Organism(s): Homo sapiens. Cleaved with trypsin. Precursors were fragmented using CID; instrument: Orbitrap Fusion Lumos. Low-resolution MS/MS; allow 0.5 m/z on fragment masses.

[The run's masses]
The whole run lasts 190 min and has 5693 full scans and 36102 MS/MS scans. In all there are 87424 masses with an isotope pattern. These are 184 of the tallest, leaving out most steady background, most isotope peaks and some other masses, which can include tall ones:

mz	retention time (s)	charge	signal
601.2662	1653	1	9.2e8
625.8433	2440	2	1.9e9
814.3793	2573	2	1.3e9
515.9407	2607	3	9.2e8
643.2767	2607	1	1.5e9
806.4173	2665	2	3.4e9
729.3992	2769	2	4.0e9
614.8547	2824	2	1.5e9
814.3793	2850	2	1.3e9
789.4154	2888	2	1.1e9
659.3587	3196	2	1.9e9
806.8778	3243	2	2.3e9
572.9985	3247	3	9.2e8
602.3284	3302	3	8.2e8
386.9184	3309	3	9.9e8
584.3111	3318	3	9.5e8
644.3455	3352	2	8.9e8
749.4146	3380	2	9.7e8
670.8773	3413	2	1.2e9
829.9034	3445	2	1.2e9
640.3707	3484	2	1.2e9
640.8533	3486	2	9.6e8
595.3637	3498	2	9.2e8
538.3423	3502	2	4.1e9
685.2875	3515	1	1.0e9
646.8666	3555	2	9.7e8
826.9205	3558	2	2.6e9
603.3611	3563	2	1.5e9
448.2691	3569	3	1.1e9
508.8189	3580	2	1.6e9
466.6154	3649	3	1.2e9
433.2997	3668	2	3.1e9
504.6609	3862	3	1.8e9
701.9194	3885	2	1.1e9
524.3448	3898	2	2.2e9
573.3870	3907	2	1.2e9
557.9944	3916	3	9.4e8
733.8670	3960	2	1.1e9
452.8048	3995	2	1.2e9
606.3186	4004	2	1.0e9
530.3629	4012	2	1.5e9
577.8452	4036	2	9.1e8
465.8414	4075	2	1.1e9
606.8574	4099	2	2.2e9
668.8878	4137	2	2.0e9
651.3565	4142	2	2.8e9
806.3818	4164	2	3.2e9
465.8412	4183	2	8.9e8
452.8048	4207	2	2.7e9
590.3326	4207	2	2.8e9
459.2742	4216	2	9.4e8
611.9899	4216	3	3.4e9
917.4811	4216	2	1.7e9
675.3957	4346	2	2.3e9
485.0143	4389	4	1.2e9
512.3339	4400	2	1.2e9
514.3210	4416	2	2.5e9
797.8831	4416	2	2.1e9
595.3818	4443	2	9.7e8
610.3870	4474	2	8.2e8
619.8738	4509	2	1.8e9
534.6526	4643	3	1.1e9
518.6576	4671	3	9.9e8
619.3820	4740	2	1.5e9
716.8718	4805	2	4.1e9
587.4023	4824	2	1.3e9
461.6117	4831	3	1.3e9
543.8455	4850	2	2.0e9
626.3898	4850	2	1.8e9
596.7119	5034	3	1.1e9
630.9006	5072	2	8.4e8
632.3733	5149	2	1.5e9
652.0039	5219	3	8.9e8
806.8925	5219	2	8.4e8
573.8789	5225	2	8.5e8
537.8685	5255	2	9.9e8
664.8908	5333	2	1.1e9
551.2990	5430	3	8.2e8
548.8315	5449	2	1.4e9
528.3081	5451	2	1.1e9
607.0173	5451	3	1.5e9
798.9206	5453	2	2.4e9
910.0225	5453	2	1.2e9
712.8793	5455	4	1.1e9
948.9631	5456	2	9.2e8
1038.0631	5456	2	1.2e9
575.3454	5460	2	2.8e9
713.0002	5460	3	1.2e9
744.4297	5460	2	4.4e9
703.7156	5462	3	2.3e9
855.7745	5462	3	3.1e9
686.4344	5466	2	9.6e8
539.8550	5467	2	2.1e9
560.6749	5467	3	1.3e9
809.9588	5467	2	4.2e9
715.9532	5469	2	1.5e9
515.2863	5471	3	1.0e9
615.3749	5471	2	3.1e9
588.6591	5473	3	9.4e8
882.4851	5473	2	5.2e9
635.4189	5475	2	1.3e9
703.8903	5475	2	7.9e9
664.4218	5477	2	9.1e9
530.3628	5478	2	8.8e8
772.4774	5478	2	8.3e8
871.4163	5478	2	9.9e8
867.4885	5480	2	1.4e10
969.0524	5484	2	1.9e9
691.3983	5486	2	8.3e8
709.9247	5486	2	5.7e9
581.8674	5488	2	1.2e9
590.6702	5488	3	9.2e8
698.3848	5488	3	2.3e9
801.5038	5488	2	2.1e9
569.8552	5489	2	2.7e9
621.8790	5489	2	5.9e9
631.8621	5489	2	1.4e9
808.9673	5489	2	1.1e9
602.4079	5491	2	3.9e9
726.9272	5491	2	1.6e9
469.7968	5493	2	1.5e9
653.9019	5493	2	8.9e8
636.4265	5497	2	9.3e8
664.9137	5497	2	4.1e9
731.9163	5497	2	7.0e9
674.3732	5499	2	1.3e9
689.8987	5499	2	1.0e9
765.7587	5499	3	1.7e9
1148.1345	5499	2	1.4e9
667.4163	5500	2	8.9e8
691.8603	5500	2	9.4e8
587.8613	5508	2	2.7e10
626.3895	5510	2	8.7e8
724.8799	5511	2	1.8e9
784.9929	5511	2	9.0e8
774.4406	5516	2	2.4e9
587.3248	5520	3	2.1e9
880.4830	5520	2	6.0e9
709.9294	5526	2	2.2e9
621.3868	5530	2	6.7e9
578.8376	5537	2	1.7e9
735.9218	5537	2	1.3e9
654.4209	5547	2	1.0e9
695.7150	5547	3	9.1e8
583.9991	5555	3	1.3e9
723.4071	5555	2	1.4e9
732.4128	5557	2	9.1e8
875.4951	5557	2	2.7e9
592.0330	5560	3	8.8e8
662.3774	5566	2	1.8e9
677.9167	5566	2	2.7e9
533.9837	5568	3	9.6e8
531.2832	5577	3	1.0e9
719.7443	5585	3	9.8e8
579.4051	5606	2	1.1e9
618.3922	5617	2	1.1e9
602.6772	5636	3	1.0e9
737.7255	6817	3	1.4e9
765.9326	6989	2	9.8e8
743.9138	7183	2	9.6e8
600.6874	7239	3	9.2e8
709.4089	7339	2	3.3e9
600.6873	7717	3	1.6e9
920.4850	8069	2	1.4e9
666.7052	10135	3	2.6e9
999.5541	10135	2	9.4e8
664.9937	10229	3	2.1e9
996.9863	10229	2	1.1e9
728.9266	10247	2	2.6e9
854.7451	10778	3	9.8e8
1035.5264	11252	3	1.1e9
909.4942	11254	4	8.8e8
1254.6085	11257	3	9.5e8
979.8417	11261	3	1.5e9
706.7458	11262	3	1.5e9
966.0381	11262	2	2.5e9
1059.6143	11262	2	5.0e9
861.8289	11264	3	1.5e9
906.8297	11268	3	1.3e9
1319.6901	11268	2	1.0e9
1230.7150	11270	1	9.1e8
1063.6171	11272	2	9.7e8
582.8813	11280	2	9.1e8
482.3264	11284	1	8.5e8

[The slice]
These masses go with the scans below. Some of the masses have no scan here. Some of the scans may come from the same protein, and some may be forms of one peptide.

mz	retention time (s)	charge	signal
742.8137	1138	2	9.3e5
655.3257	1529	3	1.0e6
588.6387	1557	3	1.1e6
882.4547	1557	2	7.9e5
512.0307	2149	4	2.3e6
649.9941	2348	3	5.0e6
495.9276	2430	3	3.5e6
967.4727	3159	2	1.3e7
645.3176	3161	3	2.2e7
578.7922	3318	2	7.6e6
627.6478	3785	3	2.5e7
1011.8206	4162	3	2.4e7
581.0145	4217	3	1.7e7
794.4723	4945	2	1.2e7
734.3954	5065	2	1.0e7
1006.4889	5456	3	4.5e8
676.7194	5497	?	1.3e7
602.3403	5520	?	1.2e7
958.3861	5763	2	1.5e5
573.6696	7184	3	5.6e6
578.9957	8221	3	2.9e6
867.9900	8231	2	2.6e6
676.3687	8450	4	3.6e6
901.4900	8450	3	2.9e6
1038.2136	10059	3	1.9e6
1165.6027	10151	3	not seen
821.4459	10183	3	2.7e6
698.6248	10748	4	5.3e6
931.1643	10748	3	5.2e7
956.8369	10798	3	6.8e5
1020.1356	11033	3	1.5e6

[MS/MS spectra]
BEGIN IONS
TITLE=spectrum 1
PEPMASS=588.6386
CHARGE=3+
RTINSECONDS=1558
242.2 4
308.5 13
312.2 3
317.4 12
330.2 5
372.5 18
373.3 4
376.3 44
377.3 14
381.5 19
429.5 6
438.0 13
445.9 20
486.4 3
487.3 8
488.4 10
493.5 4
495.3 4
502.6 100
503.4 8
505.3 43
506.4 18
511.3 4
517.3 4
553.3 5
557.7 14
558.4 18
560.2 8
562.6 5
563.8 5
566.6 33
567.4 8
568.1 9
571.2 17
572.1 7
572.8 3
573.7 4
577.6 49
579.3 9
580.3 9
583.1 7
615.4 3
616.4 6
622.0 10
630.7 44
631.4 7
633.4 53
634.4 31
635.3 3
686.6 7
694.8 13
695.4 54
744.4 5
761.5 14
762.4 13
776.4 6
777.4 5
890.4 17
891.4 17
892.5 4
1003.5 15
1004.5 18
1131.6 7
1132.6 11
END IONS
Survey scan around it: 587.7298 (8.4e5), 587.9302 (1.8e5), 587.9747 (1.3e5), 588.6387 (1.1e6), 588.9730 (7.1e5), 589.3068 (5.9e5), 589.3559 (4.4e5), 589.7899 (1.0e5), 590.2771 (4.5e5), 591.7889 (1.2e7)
Peaks accounted for: 376.3: y1+ +K[TMT6plex], 505.3: y2+ +E, 633.4: y3+ +Q, 317.4: y3++, 761.5: y4+ +Q, 381.5: y4++, 438.0: y5++ +L, 487.3: b2+ +[TMT6plex]-EQ, 776.4: b4+ +C[Carbamidomethyl]E, 890.4: b5+ +N, 445.9: b5++, 1003.5: b6+ +L, 502.6: b6++, 1131.6: b7+ +Q, 566.6: b7++, 630.7: b8++ +Q, 615.4: y3-H2O+, 616.4: y3-NH3+, 744.4: y4-NH3+, 493.5: b6-H2O++, 377.3: y1+ isotope, 506.4: y2+ isotope
Call: [TMT6plex]-EQC[Carbamidomethyl]ENLQQEK[TMT6plex]
Estimated probability: 99%

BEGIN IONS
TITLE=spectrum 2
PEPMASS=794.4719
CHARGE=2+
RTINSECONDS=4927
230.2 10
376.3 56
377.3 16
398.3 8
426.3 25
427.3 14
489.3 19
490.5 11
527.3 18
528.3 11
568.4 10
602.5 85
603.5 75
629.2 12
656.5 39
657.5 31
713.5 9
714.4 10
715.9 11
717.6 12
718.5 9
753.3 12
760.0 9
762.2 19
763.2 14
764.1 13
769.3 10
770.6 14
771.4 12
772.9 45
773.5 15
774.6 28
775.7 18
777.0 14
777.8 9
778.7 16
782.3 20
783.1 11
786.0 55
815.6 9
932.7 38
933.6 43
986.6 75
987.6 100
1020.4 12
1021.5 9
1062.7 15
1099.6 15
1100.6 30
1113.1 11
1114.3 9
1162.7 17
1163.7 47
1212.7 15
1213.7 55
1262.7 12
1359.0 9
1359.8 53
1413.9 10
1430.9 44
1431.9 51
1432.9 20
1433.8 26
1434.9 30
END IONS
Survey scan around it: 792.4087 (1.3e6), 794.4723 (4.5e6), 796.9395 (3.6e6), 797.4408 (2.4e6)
Peaks accounted for: 376.3: y1+ +K[TMT6plex], 489.3: y2+ +I, 602.5: y3+ +I, 717.6: y4+ +D, 774.6: y5+ +G, 932.7: y7+ +GT, 1162.7: y9+ +TE, 426.3: b2+ +[TMT6plex]-PV, 527.3: b3+ +T, 656.5: b4+ +E, 713.5: b5+ +G, 986.6: b8+ +TGD, 1099.6: b9+ +I, 1212.7: b10+ +I, 398.3: a2+, 377.3: y1+ isotope, 775.7: y5+ isotope
Call: [TMT6plex]-PVTEGTGDIIK[TMT6plex]
Estimated probability: 99%

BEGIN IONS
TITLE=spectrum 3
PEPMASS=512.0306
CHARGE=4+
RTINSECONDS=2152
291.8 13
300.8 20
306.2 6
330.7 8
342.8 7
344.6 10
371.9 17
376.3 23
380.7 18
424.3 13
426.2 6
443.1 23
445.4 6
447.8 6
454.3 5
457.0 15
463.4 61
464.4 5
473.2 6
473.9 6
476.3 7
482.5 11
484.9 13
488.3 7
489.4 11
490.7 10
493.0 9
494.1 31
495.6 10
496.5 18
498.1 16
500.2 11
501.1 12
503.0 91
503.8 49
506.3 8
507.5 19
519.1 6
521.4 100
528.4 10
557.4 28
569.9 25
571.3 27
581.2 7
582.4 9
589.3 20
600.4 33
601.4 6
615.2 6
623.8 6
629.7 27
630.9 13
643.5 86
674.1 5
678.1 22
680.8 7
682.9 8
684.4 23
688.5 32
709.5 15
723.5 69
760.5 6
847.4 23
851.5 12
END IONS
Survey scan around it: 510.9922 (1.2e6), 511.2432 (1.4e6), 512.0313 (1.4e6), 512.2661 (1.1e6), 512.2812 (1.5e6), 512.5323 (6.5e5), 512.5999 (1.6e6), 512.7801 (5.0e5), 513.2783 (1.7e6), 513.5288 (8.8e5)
Peaks accounted for: 376.3: y1+ +K[TMT6plex], 463.4: y2+ +S, 600.4: y3+ +H, 300.8: y3++, 760.5: y4+ +C[Carbamidomethyl], 454.3: y5++ +F, 503.0: y6++ +P, 682.9: y10++, 582.4: b3+ +[TMT6plex]-RPV, 457.0: b7++, 521.4: b8++ +E, 569.9: b9++ +P, 643.5: b10++ +F, 723.5: b11++ +C[Carbamidomethyl], 445.4: y2-H2O+, 464.4: y2+ isotope, 601.4: y3+ isotope
Call: [TMT6plex]-RPVVGSSEPFC[Carbamidomethyl]HSK[TMT6plex]
Estimated probability: 99%

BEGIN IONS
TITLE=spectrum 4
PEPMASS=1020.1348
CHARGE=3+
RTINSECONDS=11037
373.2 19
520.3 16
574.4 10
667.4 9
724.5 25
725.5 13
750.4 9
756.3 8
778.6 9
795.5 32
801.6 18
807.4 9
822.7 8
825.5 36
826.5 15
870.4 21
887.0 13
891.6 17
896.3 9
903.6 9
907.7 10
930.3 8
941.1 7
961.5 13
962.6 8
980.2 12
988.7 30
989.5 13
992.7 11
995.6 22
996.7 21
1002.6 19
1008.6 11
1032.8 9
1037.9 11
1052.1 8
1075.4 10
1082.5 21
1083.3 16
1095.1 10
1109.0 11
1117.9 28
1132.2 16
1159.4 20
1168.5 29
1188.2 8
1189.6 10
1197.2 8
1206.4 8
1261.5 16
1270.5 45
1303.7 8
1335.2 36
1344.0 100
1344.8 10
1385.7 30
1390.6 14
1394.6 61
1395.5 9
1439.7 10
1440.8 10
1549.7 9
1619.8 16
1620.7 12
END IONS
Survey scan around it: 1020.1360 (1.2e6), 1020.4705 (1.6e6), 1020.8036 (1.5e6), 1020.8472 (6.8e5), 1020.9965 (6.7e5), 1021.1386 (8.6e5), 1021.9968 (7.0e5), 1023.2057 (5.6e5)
Peaks accounted for: 373.2: y3+ +TPR, 520.3: y4+ +F, 667.4: y5+ +F, 724.5: y6+ +G, 825.5: y7+ +T, 995.6: y9+ +GI, 1082.5: y10+ +S, 1439.7: y14+, 756.3: y15++ +A, 992.7: y22++, 961.5: b6+, 1075.4: b8+ +GG, 1189.6: b10+ +GG, 1303.7: b12+ +GG, 1390.6: b13+ +S, 1619.8: b16+ +GTA, 896.3: b19++ +GGG, 1032.8: b21++ +WS, 1270.5: b26++, 1344.0: b27++ +F, 1394.6: b28++ +T, 801.6: b16-H2O++, 887.0: b19-H2O++, 980.2: b20-H2O++, 1052.1: b22-H2O++, 725.5: y6+ isotope, 826.5: y7+ isotope, 962.6: b6+ isotope, 1083.3: y10+ isotope, 1440.8: y14+ isotope, 1620.7: b16+ isotope
Call: [TMT6plex]-NLC[Carbamidomethyl]NDDGGGGGGSGTAGGGWSGITGFFTPR
Estimated probability: 99%

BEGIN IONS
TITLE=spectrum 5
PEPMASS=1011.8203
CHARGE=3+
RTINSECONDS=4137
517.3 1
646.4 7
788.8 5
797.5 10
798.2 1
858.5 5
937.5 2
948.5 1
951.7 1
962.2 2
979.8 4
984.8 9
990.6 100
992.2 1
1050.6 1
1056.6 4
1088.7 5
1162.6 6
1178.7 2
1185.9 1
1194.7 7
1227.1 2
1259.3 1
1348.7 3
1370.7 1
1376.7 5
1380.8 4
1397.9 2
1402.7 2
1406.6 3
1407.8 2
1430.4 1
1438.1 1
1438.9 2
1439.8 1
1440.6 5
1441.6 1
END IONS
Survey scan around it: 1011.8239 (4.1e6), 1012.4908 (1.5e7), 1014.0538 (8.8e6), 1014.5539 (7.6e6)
Peaks accounted for: 517.3: y4+, 646.4: y5+ +E, 858.5: y7+ +PD, 797.5: y11++, 937.5: b6+, 1050.6: b7+ +L, 1440.6: b10+ +QM[Oxidation]D, 1088.7: b14++, 1194.7: b16++ +PD, 1380.8: b19++ +ENE, 1441.6: b10+ isotope
Call: [TMT6plex]-NGNYC[Carbamidomethyl]VLQM[Oxidation]DQSYK[TMT6plex]PDENEVR
Estimated probability: 90%

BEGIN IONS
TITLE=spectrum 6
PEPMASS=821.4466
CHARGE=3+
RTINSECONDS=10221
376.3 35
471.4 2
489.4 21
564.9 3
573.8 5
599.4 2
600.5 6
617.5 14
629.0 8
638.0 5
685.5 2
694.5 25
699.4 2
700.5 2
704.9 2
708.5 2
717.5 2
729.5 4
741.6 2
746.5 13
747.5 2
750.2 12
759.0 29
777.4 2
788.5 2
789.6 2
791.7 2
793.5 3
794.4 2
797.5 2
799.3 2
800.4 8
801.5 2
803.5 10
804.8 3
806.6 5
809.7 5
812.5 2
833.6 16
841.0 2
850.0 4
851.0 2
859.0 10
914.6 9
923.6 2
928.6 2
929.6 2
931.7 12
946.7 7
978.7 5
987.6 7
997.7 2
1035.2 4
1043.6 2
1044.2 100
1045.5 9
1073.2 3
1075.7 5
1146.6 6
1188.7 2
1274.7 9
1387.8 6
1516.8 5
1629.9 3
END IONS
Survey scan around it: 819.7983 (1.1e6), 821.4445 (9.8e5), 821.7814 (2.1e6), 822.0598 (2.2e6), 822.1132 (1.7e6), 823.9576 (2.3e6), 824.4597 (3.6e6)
Peaks accounted for: 376.3: y1+ +K[TMT6plex], 489.4: y2+ +L, 617.5: y3+ +Q, 746.5: y4+ +E, 833.6: y5+ +S, 946.7: y6+ +L, 1075.7: y7+ +E, 1188.7: y8+ +L, 729.5: b4+, 800.4: b5+ +A, 1045.5: b7+ +MN, 1146.6: b8+ +T, 573.8: b8++, 1274.7: b9+ +Q, 638.0: b9++, 1387.8: b10+ +L, 694.5: b10++, 1516.8: b11+ +E, 759.0: b11++, 1629.9: b12+ +L, 1044.2: b16++, 564.9: b8-H2O++, 629.0: b9-H2O++, 685.5: b10-H2O++, 750.2: b11-H2O++, 806.6: b12-H2O++, 850.0: b13-H2O++, 914.6: b14-H2O++, 978.7: b15-H2O++, 1035.2: b16-H2O++, 931.7: b6+ or y14++, 747.5: y4+ isotope, 801.5: b5+ isotope
Call: [TMT6plex]-QLEEAMNTQLELSEQLK[TMT6plex]
Estimated probability: 99%

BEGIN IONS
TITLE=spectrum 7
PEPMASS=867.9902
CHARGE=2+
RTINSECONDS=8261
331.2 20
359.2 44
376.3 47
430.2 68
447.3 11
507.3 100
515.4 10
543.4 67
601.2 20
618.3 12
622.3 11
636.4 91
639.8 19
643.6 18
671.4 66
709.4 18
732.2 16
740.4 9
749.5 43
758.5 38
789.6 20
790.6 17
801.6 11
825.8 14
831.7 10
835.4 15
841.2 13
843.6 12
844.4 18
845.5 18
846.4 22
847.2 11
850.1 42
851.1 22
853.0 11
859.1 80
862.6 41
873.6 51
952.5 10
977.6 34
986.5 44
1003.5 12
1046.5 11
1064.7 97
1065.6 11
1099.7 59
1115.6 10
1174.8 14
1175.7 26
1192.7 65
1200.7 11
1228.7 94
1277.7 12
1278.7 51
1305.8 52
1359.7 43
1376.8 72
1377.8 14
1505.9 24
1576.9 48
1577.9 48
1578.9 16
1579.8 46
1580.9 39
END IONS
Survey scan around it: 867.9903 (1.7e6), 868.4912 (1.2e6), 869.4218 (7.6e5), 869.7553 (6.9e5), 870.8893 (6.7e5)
Peaks accounted for: 376.3: y1+ +K[TMT6plex], 507.3: y2+ +M, 636.4: y3+ +E, 749.5: y4+ +L, 862.6: y5+ +L, 977.6: y6+ +D, 1064.7: y7+ +S, 1192.7: y8+ +Q, 1305.8: y9+ +L, 1376.8: y10+ +A, 359.2: b1+ +[TMT6plex]-E, 430.2: b2+ +A, 543.4: b3+ +L, 671.4: b4+ +Q, 758.5: b5+ +S, 873.6: b6+ +D, 986.5: b7+ +L, 1099.7: b8+ +L, 1228.7: b9+ +E, 1359.7: b10+ +M, 618.3: y3-H2O+, 1175.7: y8-NH3+, 740.4: b5-H2O+, 331.2: a1+, 515.4: a3+, 1200.7: a9+, 845.5: a6+ or y5-NH3+, 859.1: p-H2O++, 1065.6: y7+ isotope, 1377.8: y10+ isotope
Call: [TMT6plex]-EALQSDLLEMK[TMT6plex]
Estimated probability: 99%

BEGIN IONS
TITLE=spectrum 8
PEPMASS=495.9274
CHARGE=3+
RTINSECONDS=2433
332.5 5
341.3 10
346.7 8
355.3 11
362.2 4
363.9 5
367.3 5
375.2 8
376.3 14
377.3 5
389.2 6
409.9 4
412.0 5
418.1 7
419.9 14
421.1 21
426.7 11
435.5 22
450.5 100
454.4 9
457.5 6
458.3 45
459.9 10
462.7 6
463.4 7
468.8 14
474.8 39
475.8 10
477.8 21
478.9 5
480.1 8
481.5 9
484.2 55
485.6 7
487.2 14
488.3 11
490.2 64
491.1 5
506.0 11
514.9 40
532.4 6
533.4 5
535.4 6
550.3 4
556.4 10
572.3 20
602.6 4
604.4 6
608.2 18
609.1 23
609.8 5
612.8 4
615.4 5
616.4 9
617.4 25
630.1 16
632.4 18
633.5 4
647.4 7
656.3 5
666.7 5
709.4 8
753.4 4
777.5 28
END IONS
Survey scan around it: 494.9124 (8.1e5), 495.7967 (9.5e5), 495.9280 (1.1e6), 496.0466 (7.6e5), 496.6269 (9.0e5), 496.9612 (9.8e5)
Peaks accounted for: 375.2: y3+ +LSR, 488.3: y4+ +L, 617.4: y5+ +E, 777.5: y6+ +C[Carbamidomethyl], 389.2: y6++, 514.9: y8++ +NH, 458.3: b2+ +[TMT6plex]-LD, 709.4: b4+ +NH, 355.3: b4++, 435.5: b5++ +C[Carbamidomethyl], 556.4: b7++ +EL, 572.3: b3+ or y9++, 490.2: p-H2O+++
Call: [TMT6plex]-LDNHC[Carbamidomethyl]ELLSR
Estimated probability: 99%

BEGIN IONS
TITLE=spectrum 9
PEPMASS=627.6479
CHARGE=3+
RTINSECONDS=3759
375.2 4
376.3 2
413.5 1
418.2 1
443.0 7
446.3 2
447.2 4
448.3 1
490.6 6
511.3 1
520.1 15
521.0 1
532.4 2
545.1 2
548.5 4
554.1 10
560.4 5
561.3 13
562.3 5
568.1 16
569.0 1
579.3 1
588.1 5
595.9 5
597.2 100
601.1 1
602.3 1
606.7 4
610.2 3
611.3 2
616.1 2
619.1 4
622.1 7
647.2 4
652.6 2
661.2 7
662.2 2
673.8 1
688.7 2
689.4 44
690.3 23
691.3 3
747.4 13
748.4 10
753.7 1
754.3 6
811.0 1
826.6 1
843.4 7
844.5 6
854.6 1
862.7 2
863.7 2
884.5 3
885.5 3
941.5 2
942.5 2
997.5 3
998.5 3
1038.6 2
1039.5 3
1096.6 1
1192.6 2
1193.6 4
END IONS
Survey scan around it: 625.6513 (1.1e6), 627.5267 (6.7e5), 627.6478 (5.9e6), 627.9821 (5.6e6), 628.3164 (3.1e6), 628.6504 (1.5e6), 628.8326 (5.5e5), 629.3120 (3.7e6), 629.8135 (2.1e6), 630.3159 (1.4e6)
Peaks accounted for: 375.2: y3+ +LSR, 561.3: y5+ +GE, 747.4: y6+ +W, 884.5: y7+ +H, 443.0: y7++, 941.5: y8+ +G, 520.1: y9++ +P, 548.5: y10++ +G, 1192.6: y11+ +P, 597.2: y11++, 447.2: b2+ +[TMT6plex]-GC[Carbamidomethyl], 560.4: b3+ +I, 843.4: b6+ +EPG, 997.5: b8+ +PG, 568.1: b9++ +H, 689.4: b4+ or b11++, 448.3: b2+ isotope, 562.3: y5+ isotope
Call: [TMT6plex]-GC[Carbamidomethyl]IEPGPGHWGELSR
Estimated probability: 99%

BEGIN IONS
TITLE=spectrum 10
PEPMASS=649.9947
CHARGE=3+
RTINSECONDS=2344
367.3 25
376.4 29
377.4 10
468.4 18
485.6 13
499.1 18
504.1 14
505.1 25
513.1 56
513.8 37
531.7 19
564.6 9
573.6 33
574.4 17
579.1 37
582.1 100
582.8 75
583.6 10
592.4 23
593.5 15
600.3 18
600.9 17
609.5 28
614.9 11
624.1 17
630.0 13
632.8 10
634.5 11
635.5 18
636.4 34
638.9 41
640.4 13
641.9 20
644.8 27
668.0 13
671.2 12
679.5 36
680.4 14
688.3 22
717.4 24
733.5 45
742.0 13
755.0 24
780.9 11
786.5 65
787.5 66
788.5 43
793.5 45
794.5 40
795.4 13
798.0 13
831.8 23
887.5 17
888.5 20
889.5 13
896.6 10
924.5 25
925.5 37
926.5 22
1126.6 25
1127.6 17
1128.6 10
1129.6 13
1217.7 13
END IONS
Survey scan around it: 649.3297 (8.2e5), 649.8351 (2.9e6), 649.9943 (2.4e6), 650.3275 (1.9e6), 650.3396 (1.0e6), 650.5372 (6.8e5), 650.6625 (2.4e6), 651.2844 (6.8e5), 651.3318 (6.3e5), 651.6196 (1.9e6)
Peaks accounted for: 376.4: y1+ +K[TMT6plex], 592.4: y3+ +SE, 679.5: y4+ +S, 793.5: y5+ +N, 924.5: y6+ +M, 582.1: y8++ +TH, 786.5: b5+, 887.5: b6+ +T, 513.1: b7++ +H, 635.5: b9++ +MN, 377.4: y1+ isotope, 680.4: y4+ isotope
Call: [TMT6plex]-C[Carbamidomethyl]PLADTHMNSSEK[TMT6plex]
Estimated probability: 99%

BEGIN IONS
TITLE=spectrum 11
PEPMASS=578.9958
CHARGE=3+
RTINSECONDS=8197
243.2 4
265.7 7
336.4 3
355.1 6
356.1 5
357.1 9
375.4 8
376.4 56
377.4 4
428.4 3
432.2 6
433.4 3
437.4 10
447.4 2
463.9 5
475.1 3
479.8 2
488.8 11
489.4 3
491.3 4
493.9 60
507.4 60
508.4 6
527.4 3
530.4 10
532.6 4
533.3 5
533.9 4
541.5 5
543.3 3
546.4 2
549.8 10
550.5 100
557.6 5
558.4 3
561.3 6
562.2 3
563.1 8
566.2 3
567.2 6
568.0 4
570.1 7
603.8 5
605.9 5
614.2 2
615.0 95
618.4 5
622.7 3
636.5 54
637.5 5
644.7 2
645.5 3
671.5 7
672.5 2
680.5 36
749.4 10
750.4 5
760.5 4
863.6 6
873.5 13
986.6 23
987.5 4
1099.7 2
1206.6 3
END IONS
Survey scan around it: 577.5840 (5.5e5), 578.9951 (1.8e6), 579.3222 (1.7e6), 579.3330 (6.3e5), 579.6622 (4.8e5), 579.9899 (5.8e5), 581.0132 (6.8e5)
The same neutral mass as scan 7, at another charge. The peaks in common include that scan's b3+, b6+, b7+, b8+, y1+, y2+, y3+ and y4+.
Peaks accounted for: 376.4: y1+ +K[TMT6plex], 507.4: y2+ +M, 636.5: y3+ +E, 749.4: y4+ +L, 543.3: b3+ +[TMT6plex]-EAL, 873.5: b6+ +QSD, 437.4: b6++, 986.6: b7+ +L, 493.9: b7++, 1099.7: b8+ +L, 550.5: b8++, 615.0: b9++ +E, 680.5: b10++ +M, 618.4: y3-H2O+, 605.9: b9-H2O++, 377.4: y1+ isotope, 508.4: y2+ isotope, 637.5: y3+ isotope, 750.4: y4+ isotope, 987.5: b7+ isotope
Call: [TMT6plex]-EALQSDLLEMK[TMT6plex]
Estimated probability: 99%

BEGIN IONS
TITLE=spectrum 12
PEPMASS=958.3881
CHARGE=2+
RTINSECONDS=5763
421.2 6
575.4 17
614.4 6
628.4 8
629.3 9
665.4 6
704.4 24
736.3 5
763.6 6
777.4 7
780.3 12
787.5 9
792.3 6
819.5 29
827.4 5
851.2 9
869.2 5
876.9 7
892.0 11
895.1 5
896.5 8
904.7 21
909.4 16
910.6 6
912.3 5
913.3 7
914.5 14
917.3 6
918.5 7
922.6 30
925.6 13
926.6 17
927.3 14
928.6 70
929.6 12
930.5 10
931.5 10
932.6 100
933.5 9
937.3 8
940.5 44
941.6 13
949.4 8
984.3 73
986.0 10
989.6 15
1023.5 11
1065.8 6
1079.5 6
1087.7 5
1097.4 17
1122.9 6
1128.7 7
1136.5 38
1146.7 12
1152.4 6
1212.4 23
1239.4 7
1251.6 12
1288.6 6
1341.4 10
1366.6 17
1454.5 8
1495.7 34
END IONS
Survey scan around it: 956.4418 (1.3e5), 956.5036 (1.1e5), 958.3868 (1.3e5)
Peaks accounted for: 421.2: y4+, 780.3: y7+ +DDE, 927.3: y8+ +M[Oxidation], 984.3: y9+ +G, 1097.4: y10+ +L, 1212.4: y11+ +D, 1341.4: y12+ +E, 1454.5: y13+ +L, 575.4: b3+ +[TMT6plex]-TML, 704.4: b4+ +E, 819.5: b5+ +D, 932.6: b6+ +L, 989.6: b7+ +G, 1136.5: b8+ +M[Oxidation], 1251.6: b9+ +D, 1366.6: b10+ +D, 1495.7: b11+ +E, 909.4: y8-H2O+, 1079.5: y10-H2O+, 914.5: b6-H2O+, 949.4: p-H2O++, 933.5: b6+ isotope
Call: [TMT6plex]-TMLEDLGM[Oxidation]DDEGDDD
Estimated probability: 99%

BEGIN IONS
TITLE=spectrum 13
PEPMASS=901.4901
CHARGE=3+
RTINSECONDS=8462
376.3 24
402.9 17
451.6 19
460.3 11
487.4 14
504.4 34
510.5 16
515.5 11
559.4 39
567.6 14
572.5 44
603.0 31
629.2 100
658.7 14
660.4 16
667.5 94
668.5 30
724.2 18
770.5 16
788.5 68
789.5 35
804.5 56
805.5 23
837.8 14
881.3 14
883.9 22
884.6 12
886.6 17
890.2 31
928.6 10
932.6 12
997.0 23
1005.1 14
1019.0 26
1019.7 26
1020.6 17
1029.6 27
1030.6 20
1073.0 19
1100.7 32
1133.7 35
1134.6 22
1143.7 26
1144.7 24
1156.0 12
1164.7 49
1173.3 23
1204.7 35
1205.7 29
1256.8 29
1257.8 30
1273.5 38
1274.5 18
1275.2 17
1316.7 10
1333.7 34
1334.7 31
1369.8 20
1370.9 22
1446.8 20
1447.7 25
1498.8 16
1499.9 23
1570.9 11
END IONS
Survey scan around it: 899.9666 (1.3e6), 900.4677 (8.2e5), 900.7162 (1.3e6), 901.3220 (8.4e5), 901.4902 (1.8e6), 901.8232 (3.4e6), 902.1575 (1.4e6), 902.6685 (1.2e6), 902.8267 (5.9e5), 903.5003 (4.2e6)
Peaks accounted for: 376.3: y1+ +K[TMT6plex], 504.4: y2+ +Q, 667.5: y3+ +Y, 804.5: y4+ +H, 402.9: y4++, 932.6: y5+ +Q, 1019.7: y6+ +S, 510.5: y6++, 1133.7: y7+ +N, 567.6: y7++, 1204.7: y8+ +A, 603.0: y8++, 1333.7: y9+ +E, 1446.8: y10+ +I, 724.2: y10++, 837.8: y12++ +NI, 1073.0: y16++, 460.3: b2+ +[TMT6plex]-ET, 559.4: b3+ +V, 660.4: b4+ +T, 788.5: b5+ +Q, 1029.6: b7+ +LQ, 515.5: b7++, 1143.7: b8+ +N, 572.5: b8++, 1256.8: b9+ +I, 629.2: b9++, 1369.8: b10+ +I, 1498.8: b11+ +E, 1019.0: b16++, 487.4: y2-NH3+, 1316.7: y9-NH3+, 770.5: b5-H2O+, 668.5: y3+ isotope, 789.5: b5+ isotope, 805.5: y4+ isotope, 1020.6: y6+ isotope, 1030.6: b7+ isotope, 1134.6: y7+ isotope, 1205.7: y8+ isotope, 1334.7: y9+ isotope
Call: [TMT6plex]-ETVTQLQNIIEANSQHYQK[TMT6plex]
Estimated probability: 99%

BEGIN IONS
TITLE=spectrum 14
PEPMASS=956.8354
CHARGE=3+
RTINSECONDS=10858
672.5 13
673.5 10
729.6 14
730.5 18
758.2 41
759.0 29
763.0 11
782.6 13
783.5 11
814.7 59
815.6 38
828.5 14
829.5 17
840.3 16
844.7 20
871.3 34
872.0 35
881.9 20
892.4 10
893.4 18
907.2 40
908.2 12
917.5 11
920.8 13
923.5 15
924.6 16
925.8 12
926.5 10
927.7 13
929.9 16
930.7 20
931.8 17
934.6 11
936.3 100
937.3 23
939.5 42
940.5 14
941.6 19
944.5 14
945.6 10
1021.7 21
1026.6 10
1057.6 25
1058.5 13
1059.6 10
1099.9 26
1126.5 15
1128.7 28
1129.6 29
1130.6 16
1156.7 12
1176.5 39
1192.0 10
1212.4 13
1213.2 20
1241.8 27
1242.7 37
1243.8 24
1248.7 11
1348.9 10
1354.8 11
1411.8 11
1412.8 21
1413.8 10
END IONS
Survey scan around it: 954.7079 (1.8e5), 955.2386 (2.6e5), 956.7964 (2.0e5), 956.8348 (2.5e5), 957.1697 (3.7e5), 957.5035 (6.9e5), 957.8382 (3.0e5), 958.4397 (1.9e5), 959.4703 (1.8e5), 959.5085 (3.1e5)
Peaks accounted for: 672.5: y6+, 828.5: y8+ +GV, 1057.6: y10+ +ND, 1128.7: y11+ +A, 1241.8: y12+ +L, 1354.8: y13+ +I, 1411.8: y14+ +G, 763.0: y15++ +L, 1026.6: b8+, 729.6: b12++, 758.2: b13++ +G, 814.7: b14++ +I, 871.3: b15++ +L, 1212.4: b22++, 1058.5: y10+ isotope
Call: [TMT6plex]-AM[Oxidation]EAIGHAGTC[Carbamidomethyl]LGILANDGVLLAAER
Estimated probability: 90%

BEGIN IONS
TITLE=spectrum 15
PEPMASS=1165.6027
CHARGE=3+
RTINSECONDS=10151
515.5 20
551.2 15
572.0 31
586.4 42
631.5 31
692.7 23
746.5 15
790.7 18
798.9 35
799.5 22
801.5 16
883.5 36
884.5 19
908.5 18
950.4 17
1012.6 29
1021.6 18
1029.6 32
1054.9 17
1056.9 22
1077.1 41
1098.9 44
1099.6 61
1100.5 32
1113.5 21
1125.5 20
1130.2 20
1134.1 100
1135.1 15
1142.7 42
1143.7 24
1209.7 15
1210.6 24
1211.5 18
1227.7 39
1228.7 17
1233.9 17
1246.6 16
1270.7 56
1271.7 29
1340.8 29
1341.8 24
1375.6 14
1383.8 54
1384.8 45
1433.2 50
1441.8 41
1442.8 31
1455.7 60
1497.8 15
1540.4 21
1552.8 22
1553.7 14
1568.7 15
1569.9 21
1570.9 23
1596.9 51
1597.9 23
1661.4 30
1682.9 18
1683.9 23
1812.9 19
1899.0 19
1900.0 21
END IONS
Peaks accounted for: 631.5: y5+, 746.5: y6+ +D, 883.5: y7+ +H, 1012.6: y8+ +E, 1099.6: y9+ +S, 1227.7: y10+ +Q, 1340.8: y11+ +L, 1441.8: y12+ +T, 1569.9: y13+ +Q, 1682.9: y14+ +L, 1899.0: y16+ +SE, 950.4: y16++, 1056.9: y18++ +NV, 1113.5: y19++ +I, 1233.9: y21++ +LQ, 1455.7: y25++, 586.4: b3+ +[TMT6plex]-LQD, 801.5: b5+ +SQ, 1029.6: b7+ +NN, 515.5: b7++, 1142.7: b8+ +L, 572.0: b8++, 1270.7: b9+ +Q, 1383.8: b10+ +I, 692.7: b10++, 1497.8: b11+ +N, 1596.9: b12+ +V, 1683.9: b13+ +S, 1812.9: b14+ +E, 1375.6: b22++, 1433.2: b23++ +D, 1209.7: y10-H2O+, 1210.6: y10-NH3+, 1552.8: y13-NH3+, 884.5: y7+ isotope, 1100.5: y9+ isotope, 1143.7: b8+ isotope, 1211.5: y10-NH3+ isotope, 1228.7: y10+ isotope, 1271.7: b9+ isotope, 1341.8: y11+ isotope, 1384.8: b10+ isotope, 1442.8: y12+ isotope, 1553.7: y13-NH3+ isotope, 1570.9: y13+ isotope, 1597.9: b12+ isotope, 1900.0: y16+ isotope
Call: [TMT6plex]-LQDSQNNLQINVSELQTLQSEHDTLLER
Estimated probability: 99%

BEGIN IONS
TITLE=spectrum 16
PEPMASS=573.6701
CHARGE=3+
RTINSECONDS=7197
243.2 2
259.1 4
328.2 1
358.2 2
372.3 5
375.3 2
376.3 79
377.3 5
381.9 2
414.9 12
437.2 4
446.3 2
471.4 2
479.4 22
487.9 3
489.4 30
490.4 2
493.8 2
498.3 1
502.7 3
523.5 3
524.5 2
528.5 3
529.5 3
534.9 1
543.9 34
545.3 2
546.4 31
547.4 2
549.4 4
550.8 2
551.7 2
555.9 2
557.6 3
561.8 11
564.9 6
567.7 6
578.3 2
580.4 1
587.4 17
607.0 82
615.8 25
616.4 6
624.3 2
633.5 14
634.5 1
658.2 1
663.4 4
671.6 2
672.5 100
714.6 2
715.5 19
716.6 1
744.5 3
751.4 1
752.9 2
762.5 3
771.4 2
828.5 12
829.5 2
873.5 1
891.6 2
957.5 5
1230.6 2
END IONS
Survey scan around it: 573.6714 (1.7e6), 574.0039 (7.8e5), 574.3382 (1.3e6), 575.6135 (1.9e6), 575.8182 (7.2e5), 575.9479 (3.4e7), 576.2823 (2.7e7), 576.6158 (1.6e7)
Peaks accounted for: 376.3: y1+ +K[TMT6plex], 489.4: y2+ +L, 546.4: y3+ +G, 633.5: y4+ +S, 762.5: y5+ +E, 891.6: y6+ +E, 715.5: b5+, 828.5: b6+ +L, 414.9: b6++, 957.5: b7+ +E, 479.4: b7++, 543.9: b8++ +E, 587.4: b9++ +S, 1230.6: b10+ +G, 615.8: b10++, 672.5: b11++ +L, 528.5: y3-H2O+, 744.5: y5-H2O+, 437.2: y6-H2O++, 493.8: y7-H2O++, 578.3: b9-H2O++, 607.0: b10-H2O++, 663.4: b11-H2O++, 567.7: p-H2O+++, 377.3: y1+ isotope, 490.4: y2+ isotope, 547.4: y3+ isotope, 634.5: y4+ isotope, 716.6: b5+ isotope, 829.5: b6+ isotope
Call: [TMT6plex]-DASLVLEESGLK[TMT6plex]
Estimated probability: 99%

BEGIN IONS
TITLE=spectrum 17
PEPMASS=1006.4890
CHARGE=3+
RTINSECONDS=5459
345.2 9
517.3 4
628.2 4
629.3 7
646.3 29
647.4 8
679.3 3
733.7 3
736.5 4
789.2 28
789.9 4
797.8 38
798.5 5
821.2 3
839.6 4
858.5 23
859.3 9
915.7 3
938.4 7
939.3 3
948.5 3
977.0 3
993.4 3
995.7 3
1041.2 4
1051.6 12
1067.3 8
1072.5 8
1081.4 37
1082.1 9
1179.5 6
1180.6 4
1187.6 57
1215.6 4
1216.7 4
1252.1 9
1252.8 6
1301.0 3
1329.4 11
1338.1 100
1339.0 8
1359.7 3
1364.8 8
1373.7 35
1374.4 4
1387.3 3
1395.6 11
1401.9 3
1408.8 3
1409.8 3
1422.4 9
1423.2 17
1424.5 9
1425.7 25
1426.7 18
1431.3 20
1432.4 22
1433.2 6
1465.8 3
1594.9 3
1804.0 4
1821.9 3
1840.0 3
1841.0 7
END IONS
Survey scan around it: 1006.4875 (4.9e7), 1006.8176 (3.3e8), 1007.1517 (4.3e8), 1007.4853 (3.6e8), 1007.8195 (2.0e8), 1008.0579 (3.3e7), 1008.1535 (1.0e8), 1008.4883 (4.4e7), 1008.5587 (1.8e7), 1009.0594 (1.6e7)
Compared with scan 5, this peptide measures about 15.99 Da lighter. Recurring here: that scan's y4+, y5+, y7+ and y11++. Shifted by that mass: that scan's b10+ to 1424.5.
Peaks accounted for: 517.3: y4+, 646.3: y5+ +E, 858.5: y7+ +PD, 1215.6: y8+ +K[TMT6plex], 1465.8: y10+ +SY, 733.7: y10++, 797.8: y11++ +Q, 1840.0: y13+ +MD, 1041.2: y15++ +LQ, 1252.1: y18++ +YC[Carbamidomethyl]V, 1338.1: y20++ +GN, 1424.5: b10+, 1422.4: b20++, 628.2: y5-H2O+, 629.3: y5-NH3+, 1821.9: y13-H2O+, 647.4: y5+ isotope, 859.3: y7+ isotope
Call: [TMT6plex]-NGNYC[Carbamidomethyl]VLQMDQSYK[TMT6plex]PDENEVR
Estimated probability: 99%

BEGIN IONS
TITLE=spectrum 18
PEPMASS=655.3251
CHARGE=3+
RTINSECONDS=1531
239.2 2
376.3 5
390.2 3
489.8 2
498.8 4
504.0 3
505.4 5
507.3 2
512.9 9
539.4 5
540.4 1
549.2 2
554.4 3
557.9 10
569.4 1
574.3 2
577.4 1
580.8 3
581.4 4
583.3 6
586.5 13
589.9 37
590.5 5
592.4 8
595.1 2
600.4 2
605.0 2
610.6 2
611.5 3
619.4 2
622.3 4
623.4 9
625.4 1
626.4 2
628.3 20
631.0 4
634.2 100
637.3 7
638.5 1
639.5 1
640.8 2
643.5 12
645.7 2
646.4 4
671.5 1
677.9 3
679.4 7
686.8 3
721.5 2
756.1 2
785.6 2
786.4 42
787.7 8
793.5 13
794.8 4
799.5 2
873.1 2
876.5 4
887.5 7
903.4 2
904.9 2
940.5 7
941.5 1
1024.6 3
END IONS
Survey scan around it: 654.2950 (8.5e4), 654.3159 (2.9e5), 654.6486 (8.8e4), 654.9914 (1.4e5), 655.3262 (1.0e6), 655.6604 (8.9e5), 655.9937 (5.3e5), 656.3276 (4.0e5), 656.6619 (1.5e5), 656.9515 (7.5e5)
Against scan 10, the neutral mass is about 15.99 Da heavier. Shared peaks include scan 10's b5+, b6+, b7++, y1+, y3+, y4+ and y5+. Moved by the same mass, divided by the ion's charge: scan 10's b9++ to 643.5, y6+ to 940.5, y8++ to 589.9.
Peaks accounted for: 376.3: y1+ +K[TMT6plex], 505.4: y2+ +E, 592.4: y3+ +S, 679.4: y4+ +S, 793.5: y5+ +N, 940.5: y6+ +M[Oxidation], 539.4: y7++ +H, 589.9: y8++ +T, 390.2: b1+ +[TMT6plex]-C[Carbamidomethyl], 786.4: b5+, 887.5: b6+ +T, 1024.6: b7+ +H, 512.9: b7++, 586.5: b8++ +M[Oxidation], 643.5: b9++ +N, 686.8: b10++ +S, 794.8: b12++ +SE, 634.2: b9-H2O++, 941.5: y6+ isotope
Call: [TMT6plex]-C[Carbamidomethyl]PLADTHM[Oxidation]NSSEK[TMT6plex]
Estimated probability: 99%

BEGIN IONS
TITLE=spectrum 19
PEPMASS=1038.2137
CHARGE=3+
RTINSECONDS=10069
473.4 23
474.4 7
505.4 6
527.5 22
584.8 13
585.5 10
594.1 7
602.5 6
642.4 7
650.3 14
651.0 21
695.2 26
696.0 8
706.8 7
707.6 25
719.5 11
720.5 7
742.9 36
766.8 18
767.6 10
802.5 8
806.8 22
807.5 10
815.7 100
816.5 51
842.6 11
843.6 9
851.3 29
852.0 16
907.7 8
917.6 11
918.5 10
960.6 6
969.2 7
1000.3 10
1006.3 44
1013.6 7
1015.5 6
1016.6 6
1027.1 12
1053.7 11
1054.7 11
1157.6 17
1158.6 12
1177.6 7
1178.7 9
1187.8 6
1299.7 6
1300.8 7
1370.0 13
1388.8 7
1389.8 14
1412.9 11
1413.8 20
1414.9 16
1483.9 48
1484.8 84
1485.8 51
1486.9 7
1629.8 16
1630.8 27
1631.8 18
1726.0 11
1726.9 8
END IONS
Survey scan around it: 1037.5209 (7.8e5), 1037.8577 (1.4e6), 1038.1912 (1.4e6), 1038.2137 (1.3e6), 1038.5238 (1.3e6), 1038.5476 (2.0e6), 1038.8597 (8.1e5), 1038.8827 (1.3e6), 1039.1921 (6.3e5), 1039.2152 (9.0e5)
Peaks accounted for: 473.4: y2+ +PK[TMT6plex], 602.5: y3+ +E, 802.5: y5+ +SL, 1053.7: y8+ +PPG, 527.5: y8++, 1388.8: y11+ +PAS[Phospho], 695.2: y11++, 1629.8: y14+ +PGS, 815.7: y14++, 851.3: y15++ +A, 907.7: y16++ +L, 719.5: b5+, 917.6: b7+ +PT, 594.1: b10++ +PTA, 1299.7: b11+ +I, 1412.9: b12+ +L, 1483.9: b13+ +A, 766.8: y14-H3PO4++ or y13++, 474.4: y2+ isotope
Call: [TMT6plex]-ADTTTPTPTAILAPGSPAS[Phospho]PPGSLEPK[TMT6plex]
Estimated probability: 75%
Other candidates: [TMT6plex]-ADTTTPTPTAILAPGS[Phospho]PASPPGSLEPK[TMT6plex], 10%

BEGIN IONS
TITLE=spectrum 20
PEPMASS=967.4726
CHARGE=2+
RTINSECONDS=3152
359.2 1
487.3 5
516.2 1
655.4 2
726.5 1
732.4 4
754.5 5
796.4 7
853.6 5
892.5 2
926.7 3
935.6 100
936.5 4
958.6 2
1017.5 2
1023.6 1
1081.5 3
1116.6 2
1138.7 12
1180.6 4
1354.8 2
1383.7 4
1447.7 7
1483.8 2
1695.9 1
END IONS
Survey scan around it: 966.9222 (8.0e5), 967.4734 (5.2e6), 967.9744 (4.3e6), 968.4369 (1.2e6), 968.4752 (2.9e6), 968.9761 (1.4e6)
Peaks accounted for: 796.4: y6+, 1081.5: y9+ +GLD, 1180.6: y10+ +V, 1447.7: y13+ +PAV, 359.2: b1+ +[TMT6plex]-E, 487.3: b2+ +Q, 655.4: b4+ +PA, 754.5: b5+ +V, 853.6: b6+ +V, 1138.7: b9+ +GLD, 1354.8: b11+ +SE, 1483.8: b12+ +E, 892.5: b7-H2O+, 726.5: a5+
Call: [TMT6plex]-EQPAVVGLDSEEM[Oxidation]ER
Estimated probability: 99%

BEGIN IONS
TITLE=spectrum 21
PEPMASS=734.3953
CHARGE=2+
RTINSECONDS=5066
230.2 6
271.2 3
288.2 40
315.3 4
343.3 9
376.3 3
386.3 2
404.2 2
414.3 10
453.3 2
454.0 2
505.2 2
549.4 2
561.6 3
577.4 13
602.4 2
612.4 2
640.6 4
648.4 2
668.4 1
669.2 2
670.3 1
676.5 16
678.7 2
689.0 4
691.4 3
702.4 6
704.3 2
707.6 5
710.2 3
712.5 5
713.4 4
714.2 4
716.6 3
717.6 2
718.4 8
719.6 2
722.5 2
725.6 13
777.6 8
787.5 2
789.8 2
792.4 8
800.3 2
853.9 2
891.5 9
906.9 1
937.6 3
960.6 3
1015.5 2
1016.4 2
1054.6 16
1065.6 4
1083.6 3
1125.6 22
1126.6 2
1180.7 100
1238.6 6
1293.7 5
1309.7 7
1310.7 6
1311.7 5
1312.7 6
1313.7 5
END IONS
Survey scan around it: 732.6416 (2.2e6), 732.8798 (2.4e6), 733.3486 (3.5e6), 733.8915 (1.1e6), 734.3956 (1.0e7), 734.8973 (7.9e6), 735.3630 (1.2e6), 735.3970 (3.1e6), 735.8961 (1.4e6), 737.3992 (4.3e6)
Peaks accounted for: 288.2: y2+ +LR, 691.4: y5+ +C[Carbamidomethyl]QD, 792.4: y6+ +T, 891.5: y7+ +V, 1054.6: y8+ +Y, 1125.6: y9+ +A, 343.3: b1+ +[TMT6plex]-L, 414.3: b2+ +A, 577.4: b3+ +Y, 676.5: b4+ +V, 777.6: b5+ +T, 937.6: b6+ +C[Carbamidomethyl], 1065.6: b7+ +Q, 1180.7: b8+ +D, 1293.7: b9+ +L, 271.2: y2-NH3+, 315.3: a1+, 648.4: a4+, 725.6: p-H2O++, 1126.6: y9+ isotope
Call: [TMT6plex]-LAYVTC[Carbamidomethyl]QDLR
Estimated probability: 99%

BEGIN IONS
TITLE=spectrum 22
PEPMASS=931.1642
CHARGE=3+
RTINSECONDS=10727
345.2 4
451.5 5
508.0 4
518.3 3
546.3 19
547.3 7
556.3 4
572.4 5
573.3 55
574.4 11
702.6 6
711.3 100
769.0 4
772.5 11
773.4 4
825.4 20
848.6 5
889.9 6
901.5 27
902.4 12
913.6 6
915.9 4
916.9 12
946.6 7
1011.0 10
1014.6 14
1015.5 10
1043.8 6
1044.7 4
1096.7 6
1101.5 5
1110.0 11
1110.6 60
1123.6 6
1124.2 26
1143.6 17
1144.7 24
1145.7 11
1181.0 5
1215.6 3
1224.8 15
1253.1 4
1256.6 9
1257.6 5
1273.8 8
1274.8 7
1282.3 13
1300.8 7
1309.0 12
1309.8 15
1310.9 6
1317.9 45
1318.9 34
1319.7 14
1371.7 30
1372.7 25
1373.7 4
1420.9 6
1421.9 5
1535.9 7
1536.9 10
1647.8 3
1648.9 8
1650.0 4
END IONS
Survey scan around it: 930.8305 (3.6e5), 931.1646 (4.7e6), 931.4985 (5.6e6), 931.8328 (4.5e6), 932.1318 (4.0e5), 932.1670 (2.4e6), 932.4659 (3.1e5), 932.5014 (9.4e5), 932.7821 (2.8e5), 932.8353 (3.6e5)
Peaks accounted for: 573.3: y5+, 1043.8: y7+ +LK[TMT6plex], 1144.7: y8+ +T, 1273.8: y9+ +E, 1420.9: y10+ +F, 711.3: y10++, 1535.9: y11+ +D, 1648.9: y12+ +I, 825.4: y12++, 1011.0: y15++ +EIE, 1123.6: y17++ +PE, 345.2: b1+ +[TMT6plex]-D, 546.3: b3+ +SN, 772.5: b5+ +PE, 901.5: b6+ +E, 1014.6: b7+ +I, 1143.6: b8+ +E, 1256.6: b9+ +I, 1371.7: b10+ +D, 1647.8: b12+ +FE, 1110.0: b15++ +TLK[TMT6plex], 1309.0: b19++, 556.3: y5-NH3+, 913.6: y6-NH3+, 518.3: a3+, 547.3: b3+ isotope, 574.4: y5+ isotope, 773.4: b5+ isotope, 902.4: b6+ isotope, 1015.5: b7+ isotope, 1044.7: y7+ isotope, 1145.7: y8+ isotope, 1257.6: b9+ isotope, 1274.8: y9+ isotope, 1372.7: b10+ isotope, 1421.9: y10+ isotope, 1650.0: y12+ isotope
Call: [TMT6plex]-DSNPEEIEIDFETLK[TMT6plex]PSTLR
Estimated probability: 99%

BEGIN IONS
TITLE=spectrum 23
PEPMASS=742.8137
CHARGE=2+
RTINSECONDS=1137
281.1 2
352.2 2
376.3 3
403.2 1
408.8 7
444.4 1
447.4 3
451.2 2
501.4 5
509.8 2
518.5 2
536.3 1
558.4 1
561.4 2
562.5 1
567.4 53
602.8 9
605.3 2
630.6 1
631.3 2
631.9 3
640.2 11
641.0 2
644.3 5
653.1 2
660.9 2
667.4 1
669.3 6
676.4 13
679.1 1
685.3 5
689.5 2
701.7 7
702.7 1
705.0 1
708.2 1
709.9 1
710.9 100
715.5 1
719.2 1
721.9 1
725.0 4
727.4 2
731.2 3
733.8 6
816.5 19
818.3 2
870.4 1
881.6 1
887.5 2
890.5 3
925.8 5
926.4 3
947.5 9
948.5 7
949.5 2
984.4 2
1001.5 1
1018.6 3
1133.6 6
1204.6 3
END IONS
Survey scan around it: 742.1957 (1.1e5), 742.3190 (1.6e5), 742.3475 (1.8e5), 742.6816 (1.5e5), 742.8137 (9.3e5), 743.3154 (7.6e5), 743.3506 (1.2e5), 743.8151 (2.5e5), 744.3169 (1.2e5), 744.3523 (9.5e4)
Peaks accounted for: 669.3: y6+, 501.4: b2+ +[TMT6plex]-RD, 816.5: b5+ +AED, 408.8: b5++, 887.5: b6+ +A, 1018.6: b7+ +M, 509.8: b7++, 1133.6: b8+ +D, 567.4: b8++, 1204.6: b9+ +A, 602.8: b9++, 676.4: b10++ +M[Oxidation], 733.8: p-H2O++
Call: [TMT6plex]-RDAEDAMDAM[Oxidation]D
Estimated probability: 99%

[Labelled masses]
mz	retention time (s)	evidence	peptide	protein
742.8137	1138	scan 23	[TMT6plex]-RDAEDAMDAM[Oxidation]D	SRSF2
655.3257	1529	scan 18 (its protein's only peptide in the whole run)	[TMT6plex]-C[Carbamidomethyl]PLADTHM[Oxidation]NSSEK[TMT6plex]	LRRC42 (rests on one peptide)
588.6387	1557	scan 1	[TMT6plex]-EQC[Carbamidomethyl]ENLQQEK[TMT6plex]	GCC2
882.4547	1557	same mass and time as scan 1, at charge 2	[TMT6plex]-EQC[Carbamidomethyl]ENLQQEK[TMT6plex]	GCC2
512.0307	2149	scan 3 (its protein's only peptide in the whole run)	[TMT6plex]-RPVVGSSEPFC[Carbamidomethyl]HSK[TMT6plex]	NBR1 (rests on one peptide)
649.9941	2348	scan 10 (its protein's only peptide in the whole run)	[TMT6plex]-C[Carbamidomethyl]PLADTHMNSSEK[TMT6plex]	LRRC42 (rests on one peptide)
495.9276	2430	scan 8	[TMT6plex]-LDNHC[Carbamidomethyl]ELLSR	CCDC88C
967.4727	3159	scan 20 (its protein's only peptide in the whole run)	[TMT6plex]-EQPAVVGLDSEEM[Oxidation]ER	DCP1A (rests on one peptide)
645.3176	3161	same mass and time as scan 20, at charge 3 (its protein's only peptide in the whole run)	[TMT6plex]-EQPAVVGLDSEEM[Oxidation]ER	DCP1A (rests on one peptide)
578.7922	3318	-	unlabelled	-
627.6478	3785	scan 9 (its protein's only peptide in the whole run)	[TMT6plex]-GC[Carbamidomethyl]IEPGPGHWGELSR	CCDC97 (rests on one peptide)
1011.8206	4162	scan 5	[TMT6plex]-NGNYC[Carbamidomethyl]VLQM[Oxidation]DQSYK[TMT6plex]PDENEVR	ATIC
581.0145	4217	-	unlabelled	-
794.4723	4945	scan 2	[TMT6plex]-PVTEGTGDIIK[TMT6plex]	GCC2
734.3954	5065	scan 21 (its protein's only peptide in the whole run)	[TMT6plex]-LAYVTC[Carbamidomethyl]QDLR	E2F1 (rests on one peptide)
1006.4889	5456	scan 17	[TMT6plex]-NGNYC[Carbamidomethyl]VLQMDQSYK[TMT6plex]PDENEVR	ATIC
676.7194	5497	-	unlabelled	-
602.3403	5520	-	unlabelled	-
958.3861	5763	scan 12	[TMT6plex]-TMLEDLGM[Oxidation]DDEGDDD	SKP1
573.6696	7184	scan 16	[TMT6plex]-DASLVLEESGLK[TMT6plex]	CCDC88C
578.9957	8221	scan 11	[TMT6plex]-EALQSDLLEMK[TMT6plex]	GCC2
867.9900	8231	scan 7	[TMT6plex]-EALQSDLLEMK[TMT6plex]	GCC2
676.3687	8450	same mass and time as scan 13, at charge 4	[TMT6plex]-ETVTQLQNIIEANSQHYQK[TMT6plex]	GCC2
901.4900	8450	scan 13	[TMT6plex]-ETVTQLQNIIEANSQHYQK[TMT6plex]	GCC2
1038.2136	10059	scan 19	[TMT6plex]-ADTTTPTPTAILAPGSPAS[Phospho]PPGSLEPK[TMT6plex] (site uncertain)	BRD2
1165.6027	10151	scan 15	[TMT6plex]-LQDSQNNLQINVSELQTLQSEHDTLLER	GCC2
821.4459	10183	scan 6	[TMT6plex]-QLEEAMNTQLELSEQLK[TMT6plex]	GCC2
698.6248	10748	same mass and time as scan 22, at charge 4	[TMT6plex]-DSNPEEIEIDFETLK[TMT6plex]PSTLR	BRD2
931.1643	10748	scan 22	[TMT6plex]-DSNPEEIEIDFETLK[TMT6plex]PSTLR	BRD2
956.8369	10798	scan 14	[TMT6plex]-AM[Oxidation]EAIGHAGTC[Carbamidomethyl]LGILANDGVLLAAER	PSMA4
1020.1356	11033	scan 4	[TMT6plex]-NLC[Carbamidomethyl]NDDGGGGGGSGTAGGGWSGITGFFTPR	ABL2

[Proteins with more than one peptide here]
- Scans 1, 2, 6, 7, 11, 13 and 15: 6 peptides of GRIP and coiled-coil domain-containing protein 2 (GCC2, Q8IWJ2). These scans cover residues 62-72, 155-171, 214-232, 464-473, 855-865 and 1365-1392 of its 1684 residues.
- Scans 8 and 16: 2 peptides of Protein Daple (CCDC88C, Q9P219). These scans cover residues 484-495 and 1317-1326 of its 2028 residues.
- Scans 19 and 22: 2 peptides of Bromodomain-containing protein 2 (BRD2, P25440). These scans cover residues 283-309 and 678-697 of its 801 residues.